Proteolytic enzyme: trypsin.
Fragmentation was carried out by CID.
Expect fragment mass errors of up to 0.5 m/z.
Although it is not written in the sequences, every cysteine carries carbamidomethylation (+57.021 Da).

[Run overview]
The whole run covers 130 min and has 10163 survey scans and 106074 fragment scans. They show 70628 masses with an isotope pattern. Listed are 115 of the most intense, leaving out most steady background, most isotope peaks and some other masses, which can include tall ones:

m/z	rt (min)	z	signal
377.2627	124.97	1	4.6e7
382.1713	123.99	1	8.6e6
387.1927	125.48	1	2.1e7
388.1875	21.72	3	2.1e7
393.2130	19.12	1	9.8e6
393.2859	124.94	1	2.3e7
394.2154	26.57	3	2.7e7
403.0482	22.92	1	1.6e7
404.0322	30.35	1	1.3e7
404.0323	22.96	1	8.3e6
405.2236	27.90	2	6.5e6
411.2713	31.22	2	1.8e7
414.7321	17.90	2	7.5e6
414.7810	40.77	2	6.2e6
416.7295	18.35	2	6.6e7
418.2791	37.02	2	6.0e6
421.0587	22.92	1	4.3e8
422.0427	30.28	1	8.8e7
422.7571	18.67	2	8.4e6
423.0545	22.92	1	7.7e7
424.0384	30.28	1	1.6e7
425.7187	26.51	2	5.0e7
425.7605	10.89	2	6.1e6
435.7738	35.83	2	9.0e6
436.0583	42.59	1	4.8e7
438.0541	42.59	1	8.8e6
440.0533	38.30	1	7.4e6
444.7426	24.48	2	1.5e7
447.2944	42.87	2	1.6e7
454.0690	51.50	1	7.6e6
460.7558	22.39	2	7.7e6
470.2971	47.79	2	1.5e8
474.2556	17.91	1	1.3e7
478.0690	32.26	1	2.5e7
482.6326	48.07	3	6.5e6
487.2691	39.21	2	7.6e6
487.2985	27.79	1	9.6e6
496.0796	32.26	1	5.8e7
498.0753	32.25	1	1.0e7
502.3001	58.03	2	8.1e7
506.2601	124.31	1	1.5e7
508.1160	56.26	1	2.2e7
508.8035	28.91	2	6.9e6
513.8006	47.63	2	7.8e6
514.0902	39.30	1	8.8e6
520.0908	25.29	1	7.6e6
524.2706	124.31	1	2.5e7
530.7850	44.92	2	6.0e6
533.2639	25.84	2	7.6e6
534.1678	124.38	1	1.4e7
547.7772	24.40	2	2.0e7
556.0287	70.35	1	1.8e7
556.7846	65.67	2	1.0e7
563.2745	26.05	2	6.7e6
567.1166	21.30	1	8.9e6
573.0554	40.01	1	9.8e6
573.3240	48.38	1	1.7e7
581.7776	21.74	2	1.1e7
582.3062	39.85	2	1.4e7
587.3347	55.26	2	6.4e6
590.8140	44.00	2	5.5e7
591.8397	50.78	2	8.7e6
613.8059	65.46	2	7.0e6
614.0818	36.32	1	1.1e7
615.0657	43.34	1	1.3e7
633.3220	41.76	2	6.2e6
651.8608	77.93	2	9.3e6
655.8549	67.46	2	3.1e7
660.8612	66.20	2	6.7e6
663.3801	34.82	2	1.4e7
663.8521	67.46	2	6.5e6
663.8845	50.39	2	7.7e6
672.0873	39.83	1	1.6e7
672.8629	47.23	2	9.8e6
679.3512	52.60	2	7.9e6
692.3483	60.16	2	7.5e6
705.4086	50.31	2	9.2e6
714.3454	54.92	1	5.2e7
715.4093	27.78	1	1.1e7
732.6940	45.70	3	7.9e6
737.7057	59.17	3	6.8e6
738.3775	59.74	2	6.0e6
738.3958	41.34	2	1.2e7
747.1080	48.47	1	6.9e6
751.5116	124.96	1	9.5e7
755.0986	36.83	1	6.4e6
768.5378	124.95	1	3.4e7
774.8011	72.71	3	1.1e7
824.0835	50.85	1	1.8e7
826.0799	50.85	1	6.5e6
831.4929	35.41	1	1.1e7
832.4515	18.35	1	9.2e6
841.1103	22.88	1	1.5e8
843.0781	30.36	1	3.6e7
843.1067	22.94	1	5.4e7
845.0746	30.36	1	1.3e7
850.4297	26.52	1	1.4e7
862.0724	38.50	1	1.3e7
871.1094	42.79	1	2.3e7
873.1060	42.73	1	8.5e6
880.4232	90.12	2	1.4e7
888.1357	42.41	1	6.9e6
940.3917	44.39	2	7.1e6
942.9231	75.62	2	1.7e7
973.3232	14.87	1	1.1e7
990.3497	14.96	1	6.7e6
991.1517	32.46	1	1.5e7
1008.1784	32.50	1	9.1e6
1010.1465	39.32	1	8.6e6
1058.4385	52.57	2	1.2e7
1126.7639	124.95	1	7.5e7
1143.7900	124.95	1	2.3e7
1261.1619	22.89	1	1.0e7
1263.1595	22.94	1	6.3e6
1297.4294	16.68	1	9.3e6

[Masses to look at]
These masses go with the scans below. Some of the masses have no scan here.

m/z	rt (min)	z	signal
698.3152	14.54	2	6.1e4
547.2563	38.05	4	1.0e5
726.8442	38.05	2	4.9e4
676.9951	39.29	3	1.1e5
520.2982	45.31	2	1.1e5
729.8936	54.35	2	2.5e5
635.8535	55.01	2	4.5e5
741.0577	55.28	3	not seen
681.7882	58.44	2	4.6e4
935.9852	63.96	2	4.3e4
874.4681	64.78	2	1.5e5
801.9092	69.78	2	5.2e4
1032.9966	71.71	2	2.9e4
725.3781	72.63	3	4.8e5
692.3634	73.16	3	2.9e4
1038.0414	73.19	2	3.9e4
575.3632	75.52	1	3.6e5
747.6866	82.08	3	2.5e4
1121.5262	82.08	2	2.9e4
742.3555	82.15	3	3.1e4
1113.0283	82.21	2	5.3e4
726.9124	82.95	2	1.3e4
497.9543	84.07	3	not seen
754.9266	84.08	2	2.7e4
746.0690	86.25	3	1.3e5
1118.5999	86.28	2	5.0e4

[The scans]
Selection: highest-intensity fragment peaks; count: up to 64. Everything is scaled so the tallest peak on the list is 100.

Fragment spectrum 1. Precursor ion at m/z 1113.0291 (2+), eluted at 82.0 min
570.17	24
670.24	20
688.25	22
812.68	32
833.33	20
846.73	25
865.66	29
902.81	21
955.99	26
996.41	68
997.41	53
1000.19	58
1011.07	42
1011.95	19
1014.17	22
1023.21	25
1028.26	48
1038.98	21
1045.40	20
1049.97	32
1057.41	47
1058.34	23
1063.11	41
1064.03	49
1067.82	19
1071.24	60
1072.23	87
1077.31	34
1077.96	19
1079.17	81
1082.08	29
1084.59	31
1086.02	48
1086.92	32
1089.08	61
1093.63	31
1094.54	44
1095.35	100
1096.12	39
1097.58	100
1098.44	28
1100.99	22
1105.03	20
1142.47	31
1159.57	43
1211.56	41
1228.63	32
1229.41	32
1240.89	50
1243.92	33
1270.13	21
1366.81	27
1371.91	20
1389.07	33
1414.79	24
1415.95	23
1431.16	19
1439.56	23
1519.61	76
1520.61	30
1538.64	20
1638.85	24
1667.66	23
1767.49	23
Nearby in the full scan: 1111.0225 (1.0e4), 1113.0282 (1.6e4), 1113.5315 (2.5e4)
Proposed peptide: STGISLFYQMTPESLEMYK
Reliability: 90%
Matched peaks: y9 1097.58, y12 1519.61, y8 996.41, b11-H2O or y10-NH3 1211.56, y10 1228.63, y12 isotope 1520.61, y9 isotope 1098.44, b15-NH3 1638.85, y4 570.17, b7-H2O 688.25

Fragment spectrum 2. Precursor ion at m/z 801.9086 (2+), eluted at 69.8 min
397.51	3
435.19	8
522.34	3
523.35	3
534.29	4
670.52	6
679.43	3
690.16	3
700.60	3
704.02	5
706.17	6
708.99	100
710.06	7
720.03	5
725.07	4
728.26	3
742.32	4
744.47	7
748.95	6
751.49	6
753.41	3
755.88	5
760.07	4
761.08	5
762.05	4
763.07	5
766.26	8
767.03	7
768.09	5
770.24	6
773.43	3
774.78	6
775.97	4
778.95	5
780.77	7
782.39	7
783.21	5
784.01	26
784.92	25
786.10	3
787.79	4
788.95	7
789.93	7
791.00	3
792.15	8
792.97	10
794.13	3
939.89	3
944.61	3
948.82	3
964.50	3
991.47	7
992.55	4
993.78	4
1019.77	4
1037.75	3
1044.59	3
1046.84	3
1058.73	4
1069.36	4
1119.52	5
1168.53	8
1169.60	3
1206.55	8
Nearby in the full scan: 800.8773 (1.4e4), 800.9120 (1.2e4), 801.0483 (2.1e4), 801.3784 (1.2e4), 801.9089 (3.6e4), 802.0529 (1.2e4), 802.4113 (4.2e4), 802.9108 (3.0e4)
Proposed peptide: DAPLSQNDDLVFLR
Reliability: 99%
Matched peaks: y12++ 708.99, precursor-H2O++ 792.97, y3 435.19, y10 1206.55, b11 1168.53, y8 991.47, y9 1119.52, b10 1069.36, y8 isotope 992.55, y4 534.29, b11 isotope 1169.60

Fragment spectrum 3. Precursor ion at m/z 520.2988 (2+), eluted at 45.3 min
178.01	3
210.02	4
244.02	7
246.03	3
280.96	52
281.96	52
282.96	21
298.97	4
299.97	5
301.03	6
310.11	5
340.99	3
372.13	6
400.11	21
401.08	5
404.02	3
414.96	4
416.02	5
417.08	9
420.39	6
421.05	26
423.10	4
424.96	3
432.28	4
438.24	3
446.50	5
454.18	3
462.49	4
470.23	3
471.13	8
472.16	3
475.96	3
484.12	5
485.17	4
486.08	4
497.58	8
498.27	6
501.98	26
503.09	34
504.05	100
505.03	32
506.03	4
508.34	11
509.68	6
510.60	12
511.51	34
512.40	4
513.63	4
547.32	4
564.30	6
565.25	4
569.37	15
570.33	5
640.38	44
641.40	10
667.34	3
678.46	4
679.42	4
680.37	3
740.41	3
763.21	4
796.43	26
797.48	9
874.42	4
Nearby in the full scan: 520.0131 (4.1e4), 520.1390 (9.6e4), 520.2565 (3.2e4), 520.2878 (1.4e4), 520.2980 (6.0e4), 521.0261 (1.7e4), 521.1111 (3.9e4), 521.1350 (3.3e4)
Proposed peptide: DQGVAPALLR
Reliability: 99%
Matched peaks: y6 640.38, precursor-H2O++ 511.51, y8 796.43, b4 400.11, y5 569.37, y6 isotope 641.40, y8 isotope 797.48, b5 471.13, b2 244.02, b3 301.03, a4 372.13, y5 isotope 570.33

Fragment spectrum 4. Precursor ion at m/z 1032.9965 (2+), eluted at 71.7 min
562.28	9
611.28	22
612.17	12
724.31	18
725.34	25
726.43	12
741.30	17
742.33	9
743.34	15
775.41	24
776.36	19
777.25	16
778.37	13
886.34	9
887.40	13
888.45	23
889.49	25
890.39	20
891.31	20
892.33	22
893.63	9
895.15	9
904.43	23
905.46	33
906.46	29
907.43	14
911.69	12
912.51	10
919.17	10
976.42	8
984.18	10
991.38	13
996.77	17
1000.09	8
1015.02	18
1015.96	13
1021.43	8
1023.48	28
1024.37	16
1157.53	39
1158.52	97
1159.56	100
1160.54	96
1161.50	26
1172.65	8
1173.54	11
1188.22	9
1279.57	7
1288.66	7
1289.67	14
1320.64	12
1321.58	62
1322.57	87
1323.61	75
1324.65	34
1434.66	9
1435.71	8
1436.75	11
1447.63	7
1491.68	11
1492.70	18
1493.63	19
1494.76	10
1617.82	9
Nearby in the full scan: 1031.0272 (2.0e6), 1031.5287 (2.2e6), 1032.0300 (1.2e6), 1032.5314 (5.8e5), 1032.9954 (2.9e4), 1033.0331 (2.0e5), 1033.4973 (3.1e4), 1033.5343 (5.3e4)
Proposed peptide: EFGGLDTGDDQAALLNPGFK
Reliability: 90%
Matched peaks: b9 892.33, y11 1173.54, y18++ 895.15, y5 562.28, b16 1617.82, y12 1288.66

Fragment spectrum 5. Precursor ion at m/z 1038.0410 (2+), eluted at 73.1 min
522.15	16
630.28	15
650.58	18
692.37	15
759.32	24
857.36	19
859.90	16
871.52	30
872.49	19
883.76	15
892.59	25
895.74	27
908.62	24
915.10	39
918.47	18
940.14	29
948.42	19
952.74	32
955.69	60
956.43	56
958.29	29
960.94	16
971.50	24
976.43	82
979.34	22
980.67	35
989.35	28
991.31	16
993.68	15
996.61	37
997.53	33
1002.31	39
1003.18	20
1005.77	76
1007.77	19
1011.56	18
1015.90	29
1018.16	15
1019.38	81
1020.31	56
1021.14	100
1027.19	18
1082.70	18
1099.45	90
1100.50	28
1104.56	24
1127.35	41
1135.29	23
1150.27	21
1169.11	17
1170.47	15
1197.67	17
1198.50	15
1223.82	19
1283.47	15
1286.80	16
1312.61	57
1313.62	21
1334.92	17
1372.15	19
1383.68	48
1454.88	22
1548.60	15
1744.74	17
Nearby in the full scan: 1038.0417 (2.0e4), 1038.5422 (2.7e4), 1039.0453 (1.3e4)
Proposed peptide: VAGEYTAANVQVLEALDGVR
Reliability: 99%
Matched peaks: y10 1099.45, b10 976.43, y12 1312.61, y13 1383.68, y18++ 952.74, b10-H2O 958.29, y10 isotope 1100.50, y9 971.50, y7 759.32, b11 1104.56, y14 1454.88, y12 isotope 1313.62, a10 948.42, b17 1744.74, y16++ 859.90, y6 630.28, b7 or y13++ 692.37

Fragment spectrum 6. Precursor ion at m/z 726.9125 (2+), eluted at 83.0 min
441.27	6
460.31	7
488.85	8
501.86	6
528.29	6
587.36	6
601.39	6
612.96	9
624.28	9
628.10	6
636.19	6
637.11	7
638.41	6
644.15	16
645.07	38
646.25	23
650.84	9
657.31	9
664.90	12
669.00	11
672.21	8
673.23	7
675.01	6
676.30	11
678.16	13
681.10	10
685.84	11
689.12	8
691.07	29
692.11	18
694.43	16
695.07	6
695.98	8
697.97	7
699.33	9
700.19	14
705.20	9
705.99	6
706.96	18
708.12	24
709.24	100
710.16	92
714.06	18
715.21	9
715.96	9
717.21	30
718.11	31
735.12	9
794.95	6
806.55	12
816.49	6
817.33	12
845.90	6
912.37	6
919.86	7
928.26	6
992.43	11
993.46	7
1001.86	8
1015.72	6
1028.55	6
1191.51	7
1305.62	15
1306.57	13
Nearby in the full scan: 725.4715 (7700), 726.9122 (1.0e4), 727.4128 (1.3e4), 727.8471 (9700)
Proposed peptide: FFIDLVAGESLIK at M+1
Reliability: 65%
Other possibilities: anything else (35%)
Matched peaks: b12 1305.62, b12 isotope 1306.57, b7 806.55, b9 992.43, y7-H2O 699.33, y4 460.31, b9 isotope 993.46, y9-NH3 912.37, b5 636.19, y8 816.49

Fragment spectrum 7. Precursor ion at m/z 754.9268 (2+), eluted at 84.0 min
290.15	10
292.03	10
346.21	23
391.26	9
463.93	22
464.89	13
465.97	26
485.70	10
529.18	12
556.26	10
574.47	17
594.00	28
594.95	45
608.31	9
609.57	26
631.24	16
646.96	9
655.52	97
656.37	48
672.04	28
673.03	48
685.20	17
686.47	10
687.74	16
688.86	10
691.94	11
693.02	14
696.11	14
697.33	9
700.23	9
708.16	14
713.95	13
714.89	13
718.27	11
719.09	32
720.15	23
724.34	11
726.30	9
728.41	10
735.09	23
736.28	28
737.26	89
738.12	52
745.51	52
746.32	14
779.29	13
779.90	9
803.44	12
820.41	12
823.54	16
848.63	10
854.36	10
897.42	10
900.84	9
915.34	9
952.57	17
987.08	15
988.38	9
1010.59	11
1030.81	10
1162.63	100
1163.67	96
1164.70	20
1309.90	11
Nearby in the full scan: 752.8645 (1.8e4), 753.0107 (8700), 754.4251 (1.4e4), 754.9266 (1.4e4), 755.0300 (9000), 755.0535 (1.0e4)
Proposed peptide: VVM[Oxidation]PLEVILTSYK at M+1
Reliability: 99%
Matched peaks: y10 1162.63, y11++ 655.52, precursor-H2O++ 745.51, b3 346.21, y8 952.57, b6 685.20, y7 823.54, y11 1309.90, b9 1010.59, y6 724.34, b8 897.42, b5 556.26

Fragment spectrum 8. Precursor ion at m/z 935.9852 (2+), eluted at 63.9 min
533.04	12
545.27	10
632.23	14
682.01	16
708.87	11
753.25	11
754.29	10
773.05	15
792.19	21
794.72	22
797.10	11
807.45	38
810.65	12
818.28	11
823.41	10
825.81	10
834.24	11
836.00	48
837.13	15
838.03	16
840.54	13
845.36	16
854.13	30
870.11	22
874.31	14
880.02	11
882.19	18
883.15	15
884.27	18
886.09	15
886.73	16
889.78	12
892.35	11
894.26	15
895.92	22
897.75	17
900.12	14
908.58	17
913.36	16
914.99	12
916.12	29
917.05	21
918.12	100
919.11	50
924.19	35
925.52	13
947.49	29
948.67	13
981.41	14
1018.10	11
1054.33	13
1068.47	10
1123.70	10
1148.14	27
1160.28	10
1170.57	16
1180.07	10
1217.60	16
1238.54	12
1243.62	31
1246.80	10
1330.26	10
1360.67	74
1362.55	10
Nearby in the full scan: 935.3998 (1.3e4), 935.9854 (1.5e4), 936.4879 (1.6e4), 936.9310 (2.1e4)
Proposed peptide: LSGPGVGGGGANPSFQDLLK
Reliability: 90%
Matched peaks: y14 1360.67, y18++ 836.00, y17++ 807.45, b12 924.19, y8 947.49, b11-H2O 792.19, y8 isotope 948.67, b15-NH3 1238.54

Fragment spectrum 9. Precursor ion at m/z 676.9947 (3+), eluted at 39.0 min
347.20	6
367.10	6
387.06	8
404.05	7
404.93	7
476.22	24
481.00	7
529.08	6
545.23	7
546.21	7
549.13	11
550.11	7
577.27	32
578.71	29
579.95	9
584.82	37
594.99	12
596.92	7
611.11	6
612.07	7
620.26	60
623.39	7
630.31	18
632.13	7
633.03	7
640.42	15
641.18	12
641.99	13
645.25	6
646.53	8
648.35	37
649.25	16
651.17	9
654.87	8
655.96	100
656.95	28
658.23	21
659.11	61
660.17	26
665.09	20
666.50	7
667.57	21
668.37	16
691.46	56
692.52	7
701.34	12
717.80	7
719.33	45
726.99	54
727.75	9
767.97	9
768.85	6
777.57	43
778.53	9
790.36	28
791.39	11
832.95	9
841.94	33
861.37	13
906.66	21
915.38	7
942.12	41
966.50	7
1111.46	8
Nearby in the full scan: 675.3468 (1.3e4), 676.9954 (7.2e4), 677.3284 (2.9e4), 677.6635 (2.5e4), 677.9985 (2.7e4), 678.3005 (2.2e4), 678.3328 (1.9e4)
Proposed peptide: KEPAEGQEAEVAAAATEEAK
Reliability: 99%
Matched peaks: b13++ 655.96, b12++ 620.26, b14++ 691.46, b15++ 726.99, y7 719.33, b16++ 777.57, b19++ 942.12, y6 648.35, b11++ 584.82, b17++ 841.94, y5 577.27, y8 790.36, y4 476.22, b18++ 906.66, y6-H2O 630.31, y6 isotope 649.25, y9 861.37, y7-H2O 701.34, y8 isotope 791.39, b17-H2O++ 832.95, y10++ 481.00, y11++ 545.23, b15-H2O++ 717.80, y13++ 645.25, y3 347.20

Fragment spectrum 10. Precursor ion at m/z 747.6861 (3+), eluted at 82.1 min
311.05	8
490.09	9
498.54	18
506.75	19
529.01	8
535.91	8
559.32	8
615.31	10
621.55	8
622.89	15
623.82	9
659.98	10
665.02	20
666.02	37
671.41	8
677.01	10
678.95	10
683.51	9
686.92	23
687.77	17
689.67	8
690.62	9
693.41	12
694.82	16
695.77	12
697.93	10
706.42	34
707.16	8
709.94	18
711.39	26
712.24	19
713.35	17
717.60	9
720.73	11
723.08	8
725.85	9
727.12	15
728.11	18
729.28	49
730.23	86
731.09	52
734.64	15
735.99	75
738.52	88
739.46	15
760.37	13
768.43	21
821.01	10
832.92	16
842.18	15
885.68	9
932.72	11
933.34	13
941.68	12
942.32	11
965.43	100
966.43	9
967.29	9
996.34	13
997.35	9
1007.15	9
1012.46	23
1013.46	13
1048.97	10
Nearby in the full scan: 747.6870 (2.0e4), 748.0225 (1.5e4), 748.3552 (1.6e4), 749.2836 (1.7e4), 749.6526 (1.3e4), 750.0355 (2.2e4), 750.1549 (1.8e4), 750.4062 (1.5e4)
Proposed peptide: STGISLFYQMTPESLEM[Oxidation]YK
Reliability: 45%
Other possibilities: STGISLFYQM[Oxidation]TPESLEMYK (45%)
Matched peaks, assuming the first: b7 706.42, y8 1012.46, y11++ 686.92, y12++ or y6-H2O 768.43, y13++ 842.18, y10++ 622.89, y8 isotope 1013.46, y15++ 942.32, b11++ 615.31, b6 559.32

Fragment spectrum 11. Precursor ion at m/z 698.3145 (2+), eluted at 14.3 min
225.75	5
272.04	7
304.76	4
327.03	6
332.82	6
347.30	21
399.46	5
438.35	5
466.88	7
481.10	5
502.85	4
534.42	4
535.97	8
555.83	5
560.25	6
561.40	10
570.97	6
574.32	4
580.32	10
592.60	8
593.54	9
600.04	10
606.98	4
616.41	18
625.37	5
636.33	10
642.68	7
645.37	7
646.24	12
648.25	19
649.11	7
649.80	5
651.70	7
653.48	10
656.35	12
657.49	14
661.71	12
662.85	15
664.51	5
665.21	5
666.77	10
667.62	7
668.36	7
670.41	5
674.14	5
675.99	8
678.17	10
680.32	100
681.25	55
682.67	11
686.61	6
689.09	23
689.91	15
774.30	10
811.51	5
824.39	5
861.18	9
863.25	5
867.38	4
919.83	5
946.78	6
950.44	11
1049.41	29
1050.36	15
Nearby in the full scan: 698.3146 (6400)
Proposed peptide: KEEAASASSSTPGSS
Reliability: 90%
Matched peaks: b11 1049.41, precursor-H2O++ 689.09, y4 347.30, b6 616.41, b11 isotope 1050.36, b8 774.30, b9 861.18, y10 867.38

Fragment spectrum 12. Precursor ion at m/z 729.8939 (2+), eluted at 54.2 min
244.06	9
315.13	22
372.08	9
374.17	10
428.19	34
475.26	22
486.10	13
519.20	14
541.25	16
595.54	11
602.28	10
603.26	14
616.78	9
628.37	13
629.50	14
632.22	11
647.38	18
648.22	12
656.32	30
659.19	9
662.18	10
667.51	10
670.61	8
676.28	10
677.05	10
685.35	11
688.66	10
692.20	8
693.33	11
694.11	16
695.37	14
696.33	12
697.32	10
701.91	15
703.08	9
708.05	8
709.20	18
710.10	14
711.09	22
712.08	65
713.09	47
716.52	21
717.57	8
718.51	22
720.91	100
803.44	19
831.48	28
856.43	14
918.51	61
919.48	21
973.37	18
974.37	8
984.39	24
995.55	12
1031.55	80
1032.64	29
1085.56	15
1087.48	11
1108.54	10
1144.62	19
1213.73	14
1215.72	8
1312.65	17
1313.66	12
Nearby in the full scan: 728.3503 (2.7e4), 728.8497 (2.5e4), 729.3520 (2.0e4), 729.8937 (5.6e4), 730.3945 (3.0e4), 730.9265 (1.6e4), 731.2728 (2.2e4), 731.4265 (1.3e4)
Proposed peptide: NEAILSDLQTQVK
Reliability: 99%
Matched peaks: precursor-H2O++ 720.91, y9 1031.55, y8 918.51, b4 428.19, y9 isotope 1032.64, y7 831.48, b9 984.39, b3 315.13, y4 475.26, y6 716.52, y8 isotope 919.48, y10 1144.62, b12 1312.65, b5 541.25, b10 1085.56, y5 603.26, b8 856.43, b6 628.37, b12 isotope 1313.66, y3 374.17, b2 244.06, y6 isotope 717.57, y11 1215.72

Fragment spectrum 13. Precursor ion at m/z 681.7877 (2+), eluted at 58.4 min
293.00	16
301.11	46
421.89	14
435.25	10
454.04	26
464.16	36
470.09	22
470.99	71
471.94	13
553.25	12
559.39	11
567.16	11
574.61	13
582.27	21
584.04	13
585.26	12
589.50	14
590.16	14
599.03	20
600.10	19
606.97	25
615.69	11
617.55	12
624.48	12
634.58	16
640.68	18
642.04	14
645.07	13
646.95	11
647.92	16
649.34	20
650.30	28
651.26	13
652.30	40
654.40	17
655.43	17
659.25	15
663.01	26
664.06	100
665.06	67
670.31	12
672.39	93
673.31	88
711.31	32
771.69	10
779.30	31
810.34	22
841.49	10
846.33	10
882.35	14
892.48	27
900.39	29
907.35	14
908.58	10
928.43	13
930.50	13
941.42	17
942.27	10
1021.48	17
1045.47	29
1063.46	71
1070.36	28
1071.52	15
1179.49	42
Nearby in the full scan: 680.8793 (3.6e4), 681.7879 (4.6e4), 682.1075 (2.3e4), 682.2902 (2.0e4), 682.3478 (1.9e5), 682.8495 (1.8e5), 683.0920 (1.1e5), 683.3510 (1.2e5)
Proposed peptide: YEEMVEFMER
Reliability: 99%
Matched peaks: precursor-H2O++ 672.39, b5 652.30, y5 711.31, a7 900.39, y8 1070.36, y6 810.34, y4 582.27, y7 941.42, b2 293.00, y8 isotope 1071.52, b7 928.43, b4 553.25, y7 isotope 942.27, y3 435.25

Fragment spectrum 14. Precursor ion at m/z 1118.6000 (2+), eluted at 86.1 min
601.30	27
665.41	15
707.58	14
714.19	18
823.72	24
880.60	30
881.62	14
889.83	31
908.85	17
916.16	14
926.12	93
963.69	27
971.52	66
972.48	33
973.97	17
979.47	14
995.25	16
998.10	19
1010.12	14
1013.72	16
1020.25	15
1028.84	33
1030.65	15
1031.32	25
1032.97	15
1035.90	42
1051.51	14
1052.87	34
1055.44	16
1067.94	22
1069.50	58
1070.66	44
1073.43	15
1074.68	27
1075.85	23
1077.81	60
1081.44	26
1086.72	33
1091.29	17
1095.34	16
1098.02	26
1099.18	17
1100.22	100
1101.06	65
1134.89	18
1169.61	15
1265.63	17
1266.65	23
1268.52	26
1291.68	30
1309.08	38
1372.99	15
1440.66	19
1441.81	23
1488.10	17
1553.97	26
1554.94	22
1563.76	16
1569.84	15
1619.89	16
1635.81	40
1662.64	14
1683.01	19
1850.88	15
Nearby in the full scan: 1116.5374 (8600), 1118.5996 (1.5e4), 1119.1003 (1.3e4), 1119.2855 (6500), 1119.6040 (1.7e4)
Proposed peptide: TGINPAEIGDVVVGTVLGPGSQR
Reliability: 90%
Matched peaks: y19++ 926.12, y10 971.52, b17 1635.81, y10 isotope 972.48, y6 601.30, y13 1268.52, y16 1553.97, y16 isotope 1554.94, y17 1683.01, y15 1440.66, y7 714.19, b13 1265.63, y19 1850.88, b7-H2O 665.41, y12 1169.61

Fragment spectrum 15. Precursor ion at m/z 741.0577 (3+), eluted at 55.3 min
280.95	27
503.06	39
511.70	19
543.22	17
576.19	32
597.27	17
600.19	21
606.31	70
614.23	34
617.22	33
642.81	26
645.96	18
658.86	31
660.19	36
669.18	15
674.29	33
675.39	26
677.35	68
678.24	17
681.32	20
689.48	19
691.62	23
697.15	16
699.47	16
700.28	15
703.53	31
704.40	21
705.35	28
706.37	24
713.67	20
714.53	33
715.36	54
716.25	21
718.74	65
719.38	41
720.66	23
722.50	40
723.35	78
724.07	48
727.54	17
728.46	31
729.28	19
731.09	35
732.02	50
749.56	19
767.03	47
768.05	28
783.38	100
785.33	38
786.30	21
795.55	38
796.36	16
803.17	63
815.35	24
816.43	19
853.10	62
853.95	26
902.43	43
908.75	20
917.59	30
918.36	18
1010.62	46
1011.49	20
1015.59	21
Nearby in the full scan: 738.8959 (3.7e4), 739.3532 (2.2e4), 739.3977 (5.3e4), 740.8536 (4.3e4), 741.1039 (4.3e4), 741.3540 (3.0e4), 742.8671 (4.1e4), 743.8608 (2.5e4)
Proposed peptide: FVQNQPAPQPVLSPEATELR
Reliability: 90%
Matched peaks: y11++ 606.31, y15++ 803.17, b9 1010.62, y8 902.43, y13++ 719.38, b7 785.33, b6 714.53, b5 617.22, y7 815.35, y9 1015.59, b7 isotope 786.30, b9 isotope 1011.49

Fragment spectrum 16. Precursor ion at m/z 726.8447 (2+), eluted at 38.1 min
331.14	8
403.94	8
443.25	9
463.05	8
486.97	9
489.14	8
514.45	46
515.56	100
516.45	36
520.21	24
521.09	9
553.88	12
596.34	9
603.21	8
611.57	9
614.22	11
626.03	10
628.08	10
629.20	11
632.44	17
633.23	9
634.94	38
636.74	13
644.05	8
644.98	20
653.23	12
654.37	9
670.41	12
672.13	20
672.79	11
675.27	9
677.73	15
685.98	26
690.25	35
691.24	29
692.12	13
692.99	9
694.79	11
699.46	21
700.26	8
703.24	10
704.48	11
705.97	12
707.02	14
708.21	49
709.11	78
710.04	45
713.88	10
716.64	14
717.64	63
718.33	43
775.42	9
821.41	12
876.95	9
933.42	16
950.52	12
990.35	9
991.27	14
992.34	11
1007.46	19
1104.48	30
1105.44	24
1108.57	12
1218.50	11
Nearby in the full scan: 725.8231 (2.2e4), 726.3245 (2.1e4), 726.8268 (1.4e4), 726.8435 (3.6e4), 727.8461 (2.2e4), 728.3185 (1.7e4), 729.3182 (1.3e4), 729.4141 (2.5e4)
Proposed peptide: ALCTGEMGIGQSTK
Reliability: 99%
Matched peaks: precursor-H2O++ 717.64, y12++ 634.94, y7 690.25, y5 520.21, y10 1007.46, b9 933.42, y8 821.41, y9 950.52, y11 1108.57, b6-H2O 614.22, b10 990.35, y5 isotope 521.09, b12++ 603.21

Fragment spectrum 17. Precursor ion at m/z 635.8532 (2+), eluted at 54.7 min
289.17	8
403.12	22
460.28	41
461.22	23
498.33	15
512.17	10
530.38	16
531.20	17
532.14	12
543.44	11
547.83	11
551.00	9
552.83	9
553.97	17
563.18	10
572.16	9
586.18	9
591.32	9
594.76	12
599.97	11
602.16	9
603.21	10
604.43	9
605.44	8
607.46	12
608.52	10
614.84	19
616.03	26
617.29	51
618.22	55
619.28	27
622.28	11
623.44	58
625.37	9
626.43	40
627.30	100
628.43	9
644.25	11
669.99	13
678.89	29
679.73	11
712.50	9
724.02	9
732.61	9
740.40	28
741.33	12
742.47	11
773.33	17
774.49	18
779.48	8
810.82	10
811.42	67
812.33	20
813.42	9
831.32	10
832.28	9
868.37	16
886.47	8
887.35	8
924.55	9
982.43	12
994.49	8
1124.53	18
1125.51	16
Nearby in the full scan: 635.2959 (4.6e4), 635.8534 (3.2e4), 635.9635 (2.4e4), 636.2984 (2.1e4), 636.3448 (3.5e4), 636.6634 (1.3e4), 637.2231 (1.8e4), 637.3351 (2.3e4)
Proposed peptide: AAELLELAGNAAK
Reliability: 50%
Other possibilities: AAEILELAGNAAK (50%)
Matched peaks, assuming the first: b8 811.42, y5 460.28, precursor-H2O++ 626.43, b7 740.40, y4 403.12, b8 isotope 812.33, b12 1124.53, y6 531.20, y8 773.33, b9 868.37, b5 498.33, b7 isotope 741.33, b10 982.43, y7 644.25, y3 289.17, y9 886.47

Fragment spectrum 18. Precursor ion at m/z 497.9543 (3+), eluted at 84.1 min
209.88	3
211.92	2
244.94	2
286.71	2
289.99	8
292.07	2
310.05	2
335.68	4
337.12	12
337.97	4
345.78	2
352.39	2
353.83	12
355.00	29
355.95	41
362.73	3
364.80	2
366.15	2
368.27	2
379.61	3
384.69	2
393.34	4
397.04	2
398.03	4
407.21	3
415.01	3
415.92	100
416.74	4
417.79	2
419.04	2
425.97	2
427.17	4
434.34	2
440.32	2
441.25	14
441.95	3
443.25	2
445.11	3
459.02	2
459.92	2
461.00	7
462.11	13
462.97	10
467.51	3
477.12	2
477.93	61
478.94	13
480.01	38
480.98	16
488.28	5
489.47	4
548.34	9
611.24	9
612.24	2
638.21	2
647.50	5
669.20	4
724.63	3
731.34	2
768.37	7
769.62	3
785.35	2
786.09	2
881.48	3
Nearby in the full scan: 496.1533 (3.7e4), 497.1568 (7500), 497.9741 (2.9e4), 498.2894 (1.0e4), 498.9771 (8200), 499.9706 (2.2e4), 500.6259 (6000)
Proposed peptide: VVMPLEVILTSYK
Reliability: 99%
Matched peaks: b8++ 441.25, y6-H2O++ 353.83, b10++ 548.34, y5 611.24, b7 768.37, y11++ 647.50, b6 669.20, b4 427.17, b8 881.48, y6++ 362.73, b7++ 384.69, y3 397.04, y2 310.05, y5 isotope 612.24

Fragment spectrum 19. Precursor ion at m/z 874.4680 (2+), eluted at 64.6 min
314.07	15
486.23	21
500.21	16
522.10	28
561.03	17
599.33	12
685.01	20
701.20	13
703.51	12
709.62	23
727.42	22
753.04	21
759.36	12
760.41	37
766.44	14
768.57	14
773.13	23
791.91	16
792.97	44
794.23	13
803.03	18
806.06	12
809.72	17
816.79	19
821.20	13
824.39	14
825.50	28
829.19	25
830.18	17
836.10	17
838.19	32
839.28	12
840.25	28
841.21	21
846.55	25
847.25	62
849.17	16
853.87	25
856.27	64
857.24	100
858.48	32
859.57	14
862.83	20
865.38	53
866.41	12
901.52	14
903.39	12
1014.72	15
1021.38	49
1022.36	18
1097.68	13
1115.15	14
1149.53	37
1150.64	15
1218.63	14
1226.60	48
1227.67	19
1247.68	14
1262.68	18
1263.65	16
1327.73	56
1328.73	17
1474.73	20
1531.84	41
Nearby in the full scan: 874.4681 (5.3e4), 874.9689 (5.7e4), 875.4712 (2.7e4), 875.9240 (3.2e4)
Proposed peptide: VETGVIKPGM[Oxidation]VVTFGPT
Reliability: 99%
Matched peaks: b13 1327.73, precursor-H2O++ 865.38, y10 1021.38, b12 1226.60, b15 1531.84, y15++ 760.41, y11 1149.53, y5 522.10, b7 727.42, b5 486.23, b14 1474.73, b12 isotope 1227.67, y10 isotope 1022.36, y12 1262.68, b13 isotope 1328.73, y12 isotope 1263.65, y11 isotope 1150.64, b15++ 766.44, b8 824.39, b6 599.33

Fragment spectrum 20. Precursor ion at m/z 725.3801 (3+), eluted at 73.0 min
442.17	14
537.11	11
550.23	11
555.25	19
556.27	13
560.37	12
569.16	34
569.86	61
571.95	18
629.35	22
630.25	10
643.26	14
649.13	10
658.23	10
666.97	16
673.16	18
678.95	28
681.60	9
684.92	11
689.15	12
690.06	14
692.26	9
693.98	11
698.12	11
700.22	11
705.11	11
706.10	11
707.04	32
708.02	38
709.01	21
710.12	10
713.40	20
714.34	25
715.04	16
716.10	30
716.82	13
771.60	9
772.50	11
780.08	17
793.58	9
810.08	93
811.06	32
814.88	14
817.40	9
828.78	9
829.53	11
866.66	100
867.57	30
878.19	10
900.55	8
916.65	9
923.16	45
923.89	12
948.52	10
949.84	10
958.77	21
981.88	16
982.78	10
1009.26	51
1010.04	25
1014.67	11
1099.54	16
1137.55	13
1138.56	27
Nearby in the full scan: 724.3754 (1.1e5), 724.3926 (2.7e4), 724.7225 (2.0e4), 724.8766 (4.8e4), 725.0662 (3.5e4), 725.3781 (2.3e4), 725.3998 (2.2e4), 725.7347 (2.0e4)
Proposed peptide: not identified

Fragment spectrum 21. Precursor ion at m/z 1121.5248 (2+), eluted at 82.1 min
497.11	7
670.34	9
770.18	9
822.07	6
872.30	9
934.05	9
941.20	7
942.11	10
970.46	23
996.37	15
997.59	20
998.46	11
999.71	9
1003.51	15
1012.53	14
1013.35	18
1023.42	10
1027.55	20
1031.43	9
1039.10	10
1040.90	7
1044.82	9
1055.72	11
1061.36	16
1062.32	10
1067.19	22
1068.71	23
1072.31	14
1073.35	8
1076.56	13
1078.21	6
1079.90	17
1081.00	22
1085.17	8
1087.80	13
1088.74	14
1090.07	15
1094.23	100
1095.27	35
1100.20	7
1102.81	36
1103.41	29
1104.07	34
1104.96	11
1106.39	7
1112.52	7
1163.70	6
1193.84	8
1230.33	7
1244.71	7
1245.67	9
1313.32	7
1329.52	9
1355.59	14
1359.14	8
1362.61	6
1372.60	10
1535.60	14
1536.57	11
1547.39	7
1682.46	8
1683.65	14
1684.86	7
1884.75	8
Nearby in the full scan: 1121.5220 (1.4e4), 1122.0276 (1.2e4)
Proposed peptide: STGISLFYQM[Oxidation]TPESLEMYK at M+1
Reliability: 90%
Matched peaks: b9 997.59, y8 996.37, y12 1535.60, y11-NH3 1355.59, y12 isotope 1536.57, b9 isotope 998.46, y11 1372.60, y15++ 942.11, y6 770.18, b11 1245.67, y13 1682.46, y10 1244.71

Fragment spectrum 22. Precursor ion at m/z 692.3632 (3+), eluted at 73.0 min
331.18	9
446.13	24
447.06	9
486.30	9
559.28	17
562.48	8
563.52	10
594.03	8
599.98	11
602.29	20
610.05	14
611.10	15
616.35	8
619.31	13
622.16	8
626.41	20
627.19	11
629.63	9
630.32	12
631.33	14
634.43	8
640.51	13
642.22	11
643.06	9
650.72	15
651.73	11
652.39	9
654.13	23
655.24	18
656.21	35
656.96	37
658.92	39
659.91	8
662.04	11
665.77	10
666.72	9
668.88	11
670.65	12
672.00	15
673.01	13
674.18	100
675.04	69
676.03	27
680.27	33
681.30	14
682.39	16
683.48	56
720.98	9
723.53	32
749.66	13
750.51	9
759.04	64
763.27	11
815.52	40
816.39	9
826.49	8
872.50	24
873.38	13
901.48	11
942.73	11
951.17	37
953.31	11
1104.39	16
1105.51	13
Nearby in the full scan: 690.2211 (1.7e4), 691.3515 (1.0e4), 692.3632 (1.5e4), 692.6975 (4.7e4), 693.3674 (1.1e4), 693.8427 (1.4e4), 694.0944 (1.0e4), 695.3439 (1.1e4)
Proposed peptide: VAGEYTAANVQVLEALDGVR
Reliability: 99%
Matched peaks: b7-H2O 674.18, b15++ 759.04, b16++ 815.52, b13++ 658.92, b19++ 951.17, y12++ 656.96, b14++ 723.53, y8 872.50, y4 446.13, b12++ 602.29, y5 559.28, b11 1104.39, y8 isotope 873.38, b11 isotope 1105.51, y6 630.32, b8 763.27, y11++ 599.98, b18++ 901.48, y3 331.18, y4 isotope 447.06, y9++ 486.30

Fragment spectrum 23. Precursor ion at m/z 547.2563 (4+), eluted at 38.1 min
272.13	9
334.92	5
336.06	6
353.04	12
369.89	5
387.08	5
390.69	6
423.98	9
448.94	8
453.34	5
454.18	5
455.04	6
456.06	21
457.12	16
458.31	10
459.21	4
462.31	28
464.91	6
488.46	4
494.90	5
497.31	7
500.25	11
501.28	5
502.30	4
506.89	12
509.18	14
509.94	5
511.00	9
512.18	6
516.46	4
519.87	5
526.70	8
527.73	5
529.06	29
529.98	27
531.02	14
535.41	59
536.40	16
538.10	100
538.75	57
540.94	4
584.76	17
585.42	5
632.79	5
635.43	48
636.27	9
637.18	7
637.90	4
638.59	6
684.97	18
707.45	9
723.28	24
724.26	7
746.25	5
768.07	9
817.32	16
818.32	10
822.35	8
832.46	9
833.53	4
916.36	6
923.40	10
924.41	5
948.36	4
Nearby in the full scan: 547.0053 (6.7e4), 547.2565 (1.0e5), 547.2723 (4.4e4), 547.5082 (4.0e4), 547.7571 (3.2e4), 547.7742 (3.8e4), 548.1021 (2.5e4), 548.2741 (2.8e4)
Proposed peptide: CLLDDEAVTVGGTCHTHATK at M+1
Reliability: 99%
Matched peaks: y10++ 535.41, y12++ 635.43, y4 456.06, y13++ 684.97, y11++ 584.76, b7 817.32, y9++ 506.89, b7 isotope 818.32, y12+++ 423.98, b8 916.36, b3 387.08, b6 746.25

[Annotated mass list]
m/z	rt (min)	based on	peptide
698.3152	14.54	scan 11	KEEAASASSSTPGSS
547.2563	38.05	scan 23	CLLDDEAVTVGGTCHTHATK at M+1
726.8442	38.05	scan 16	ALCTGEMGIGQSTK
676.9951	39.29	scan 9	KEPAEGQEAEVAAAATEEAK
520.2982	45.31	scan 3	DQGVAPALLR
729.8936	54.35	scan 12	NEAILSDLQTQVK
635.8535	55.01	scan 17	AAELLELAGNAAK (I or L uncertain)
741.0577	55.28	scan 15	FVQNQPAPQPVLSPEATELR
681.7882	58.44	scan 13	YEEMVEFMER
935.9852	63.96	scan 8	LSGPGVGGGGANPSFQDLLK
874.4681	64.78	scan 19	VETGVIKPGM[Oxidation]VVTFGPT
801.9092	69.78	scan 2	DAPLSQNDDLVFLR
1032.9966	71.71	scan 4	EFGGLDTGDDQAALLNPGFK
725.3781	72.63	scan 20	unknown
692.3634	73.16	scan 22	VAGEYTAANVQVLEALDGVR
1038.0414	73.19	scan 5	VAGEYTAANVQVLEALDGVR
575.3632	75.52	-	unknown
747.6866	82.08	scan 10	STGISLFYQMTPESLEM[Oxidation]YK (site uncertain)
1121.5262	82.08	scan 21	STGISLFYQM[Oxidation]TPESLEMYK at M+1
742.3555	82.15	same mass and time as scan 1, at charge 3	STGISLFYQMTPESLEMYK
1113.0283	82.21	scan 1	STGISLFYQMTPESLEMYK
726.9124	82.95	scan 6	FFIDLVAGESLIK at M+1 (uncertain)
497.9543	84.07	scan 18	VVMPLEVILTSYK
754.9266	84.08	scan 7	VVM[Oxidation]PLEVILTSYK at M+1
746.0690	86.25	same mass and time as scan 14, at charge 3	TGINPAEIGDVVVGTVLGPGSQR
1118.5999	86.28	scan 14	TGINPAEIGDVVVGTVLGPGSQR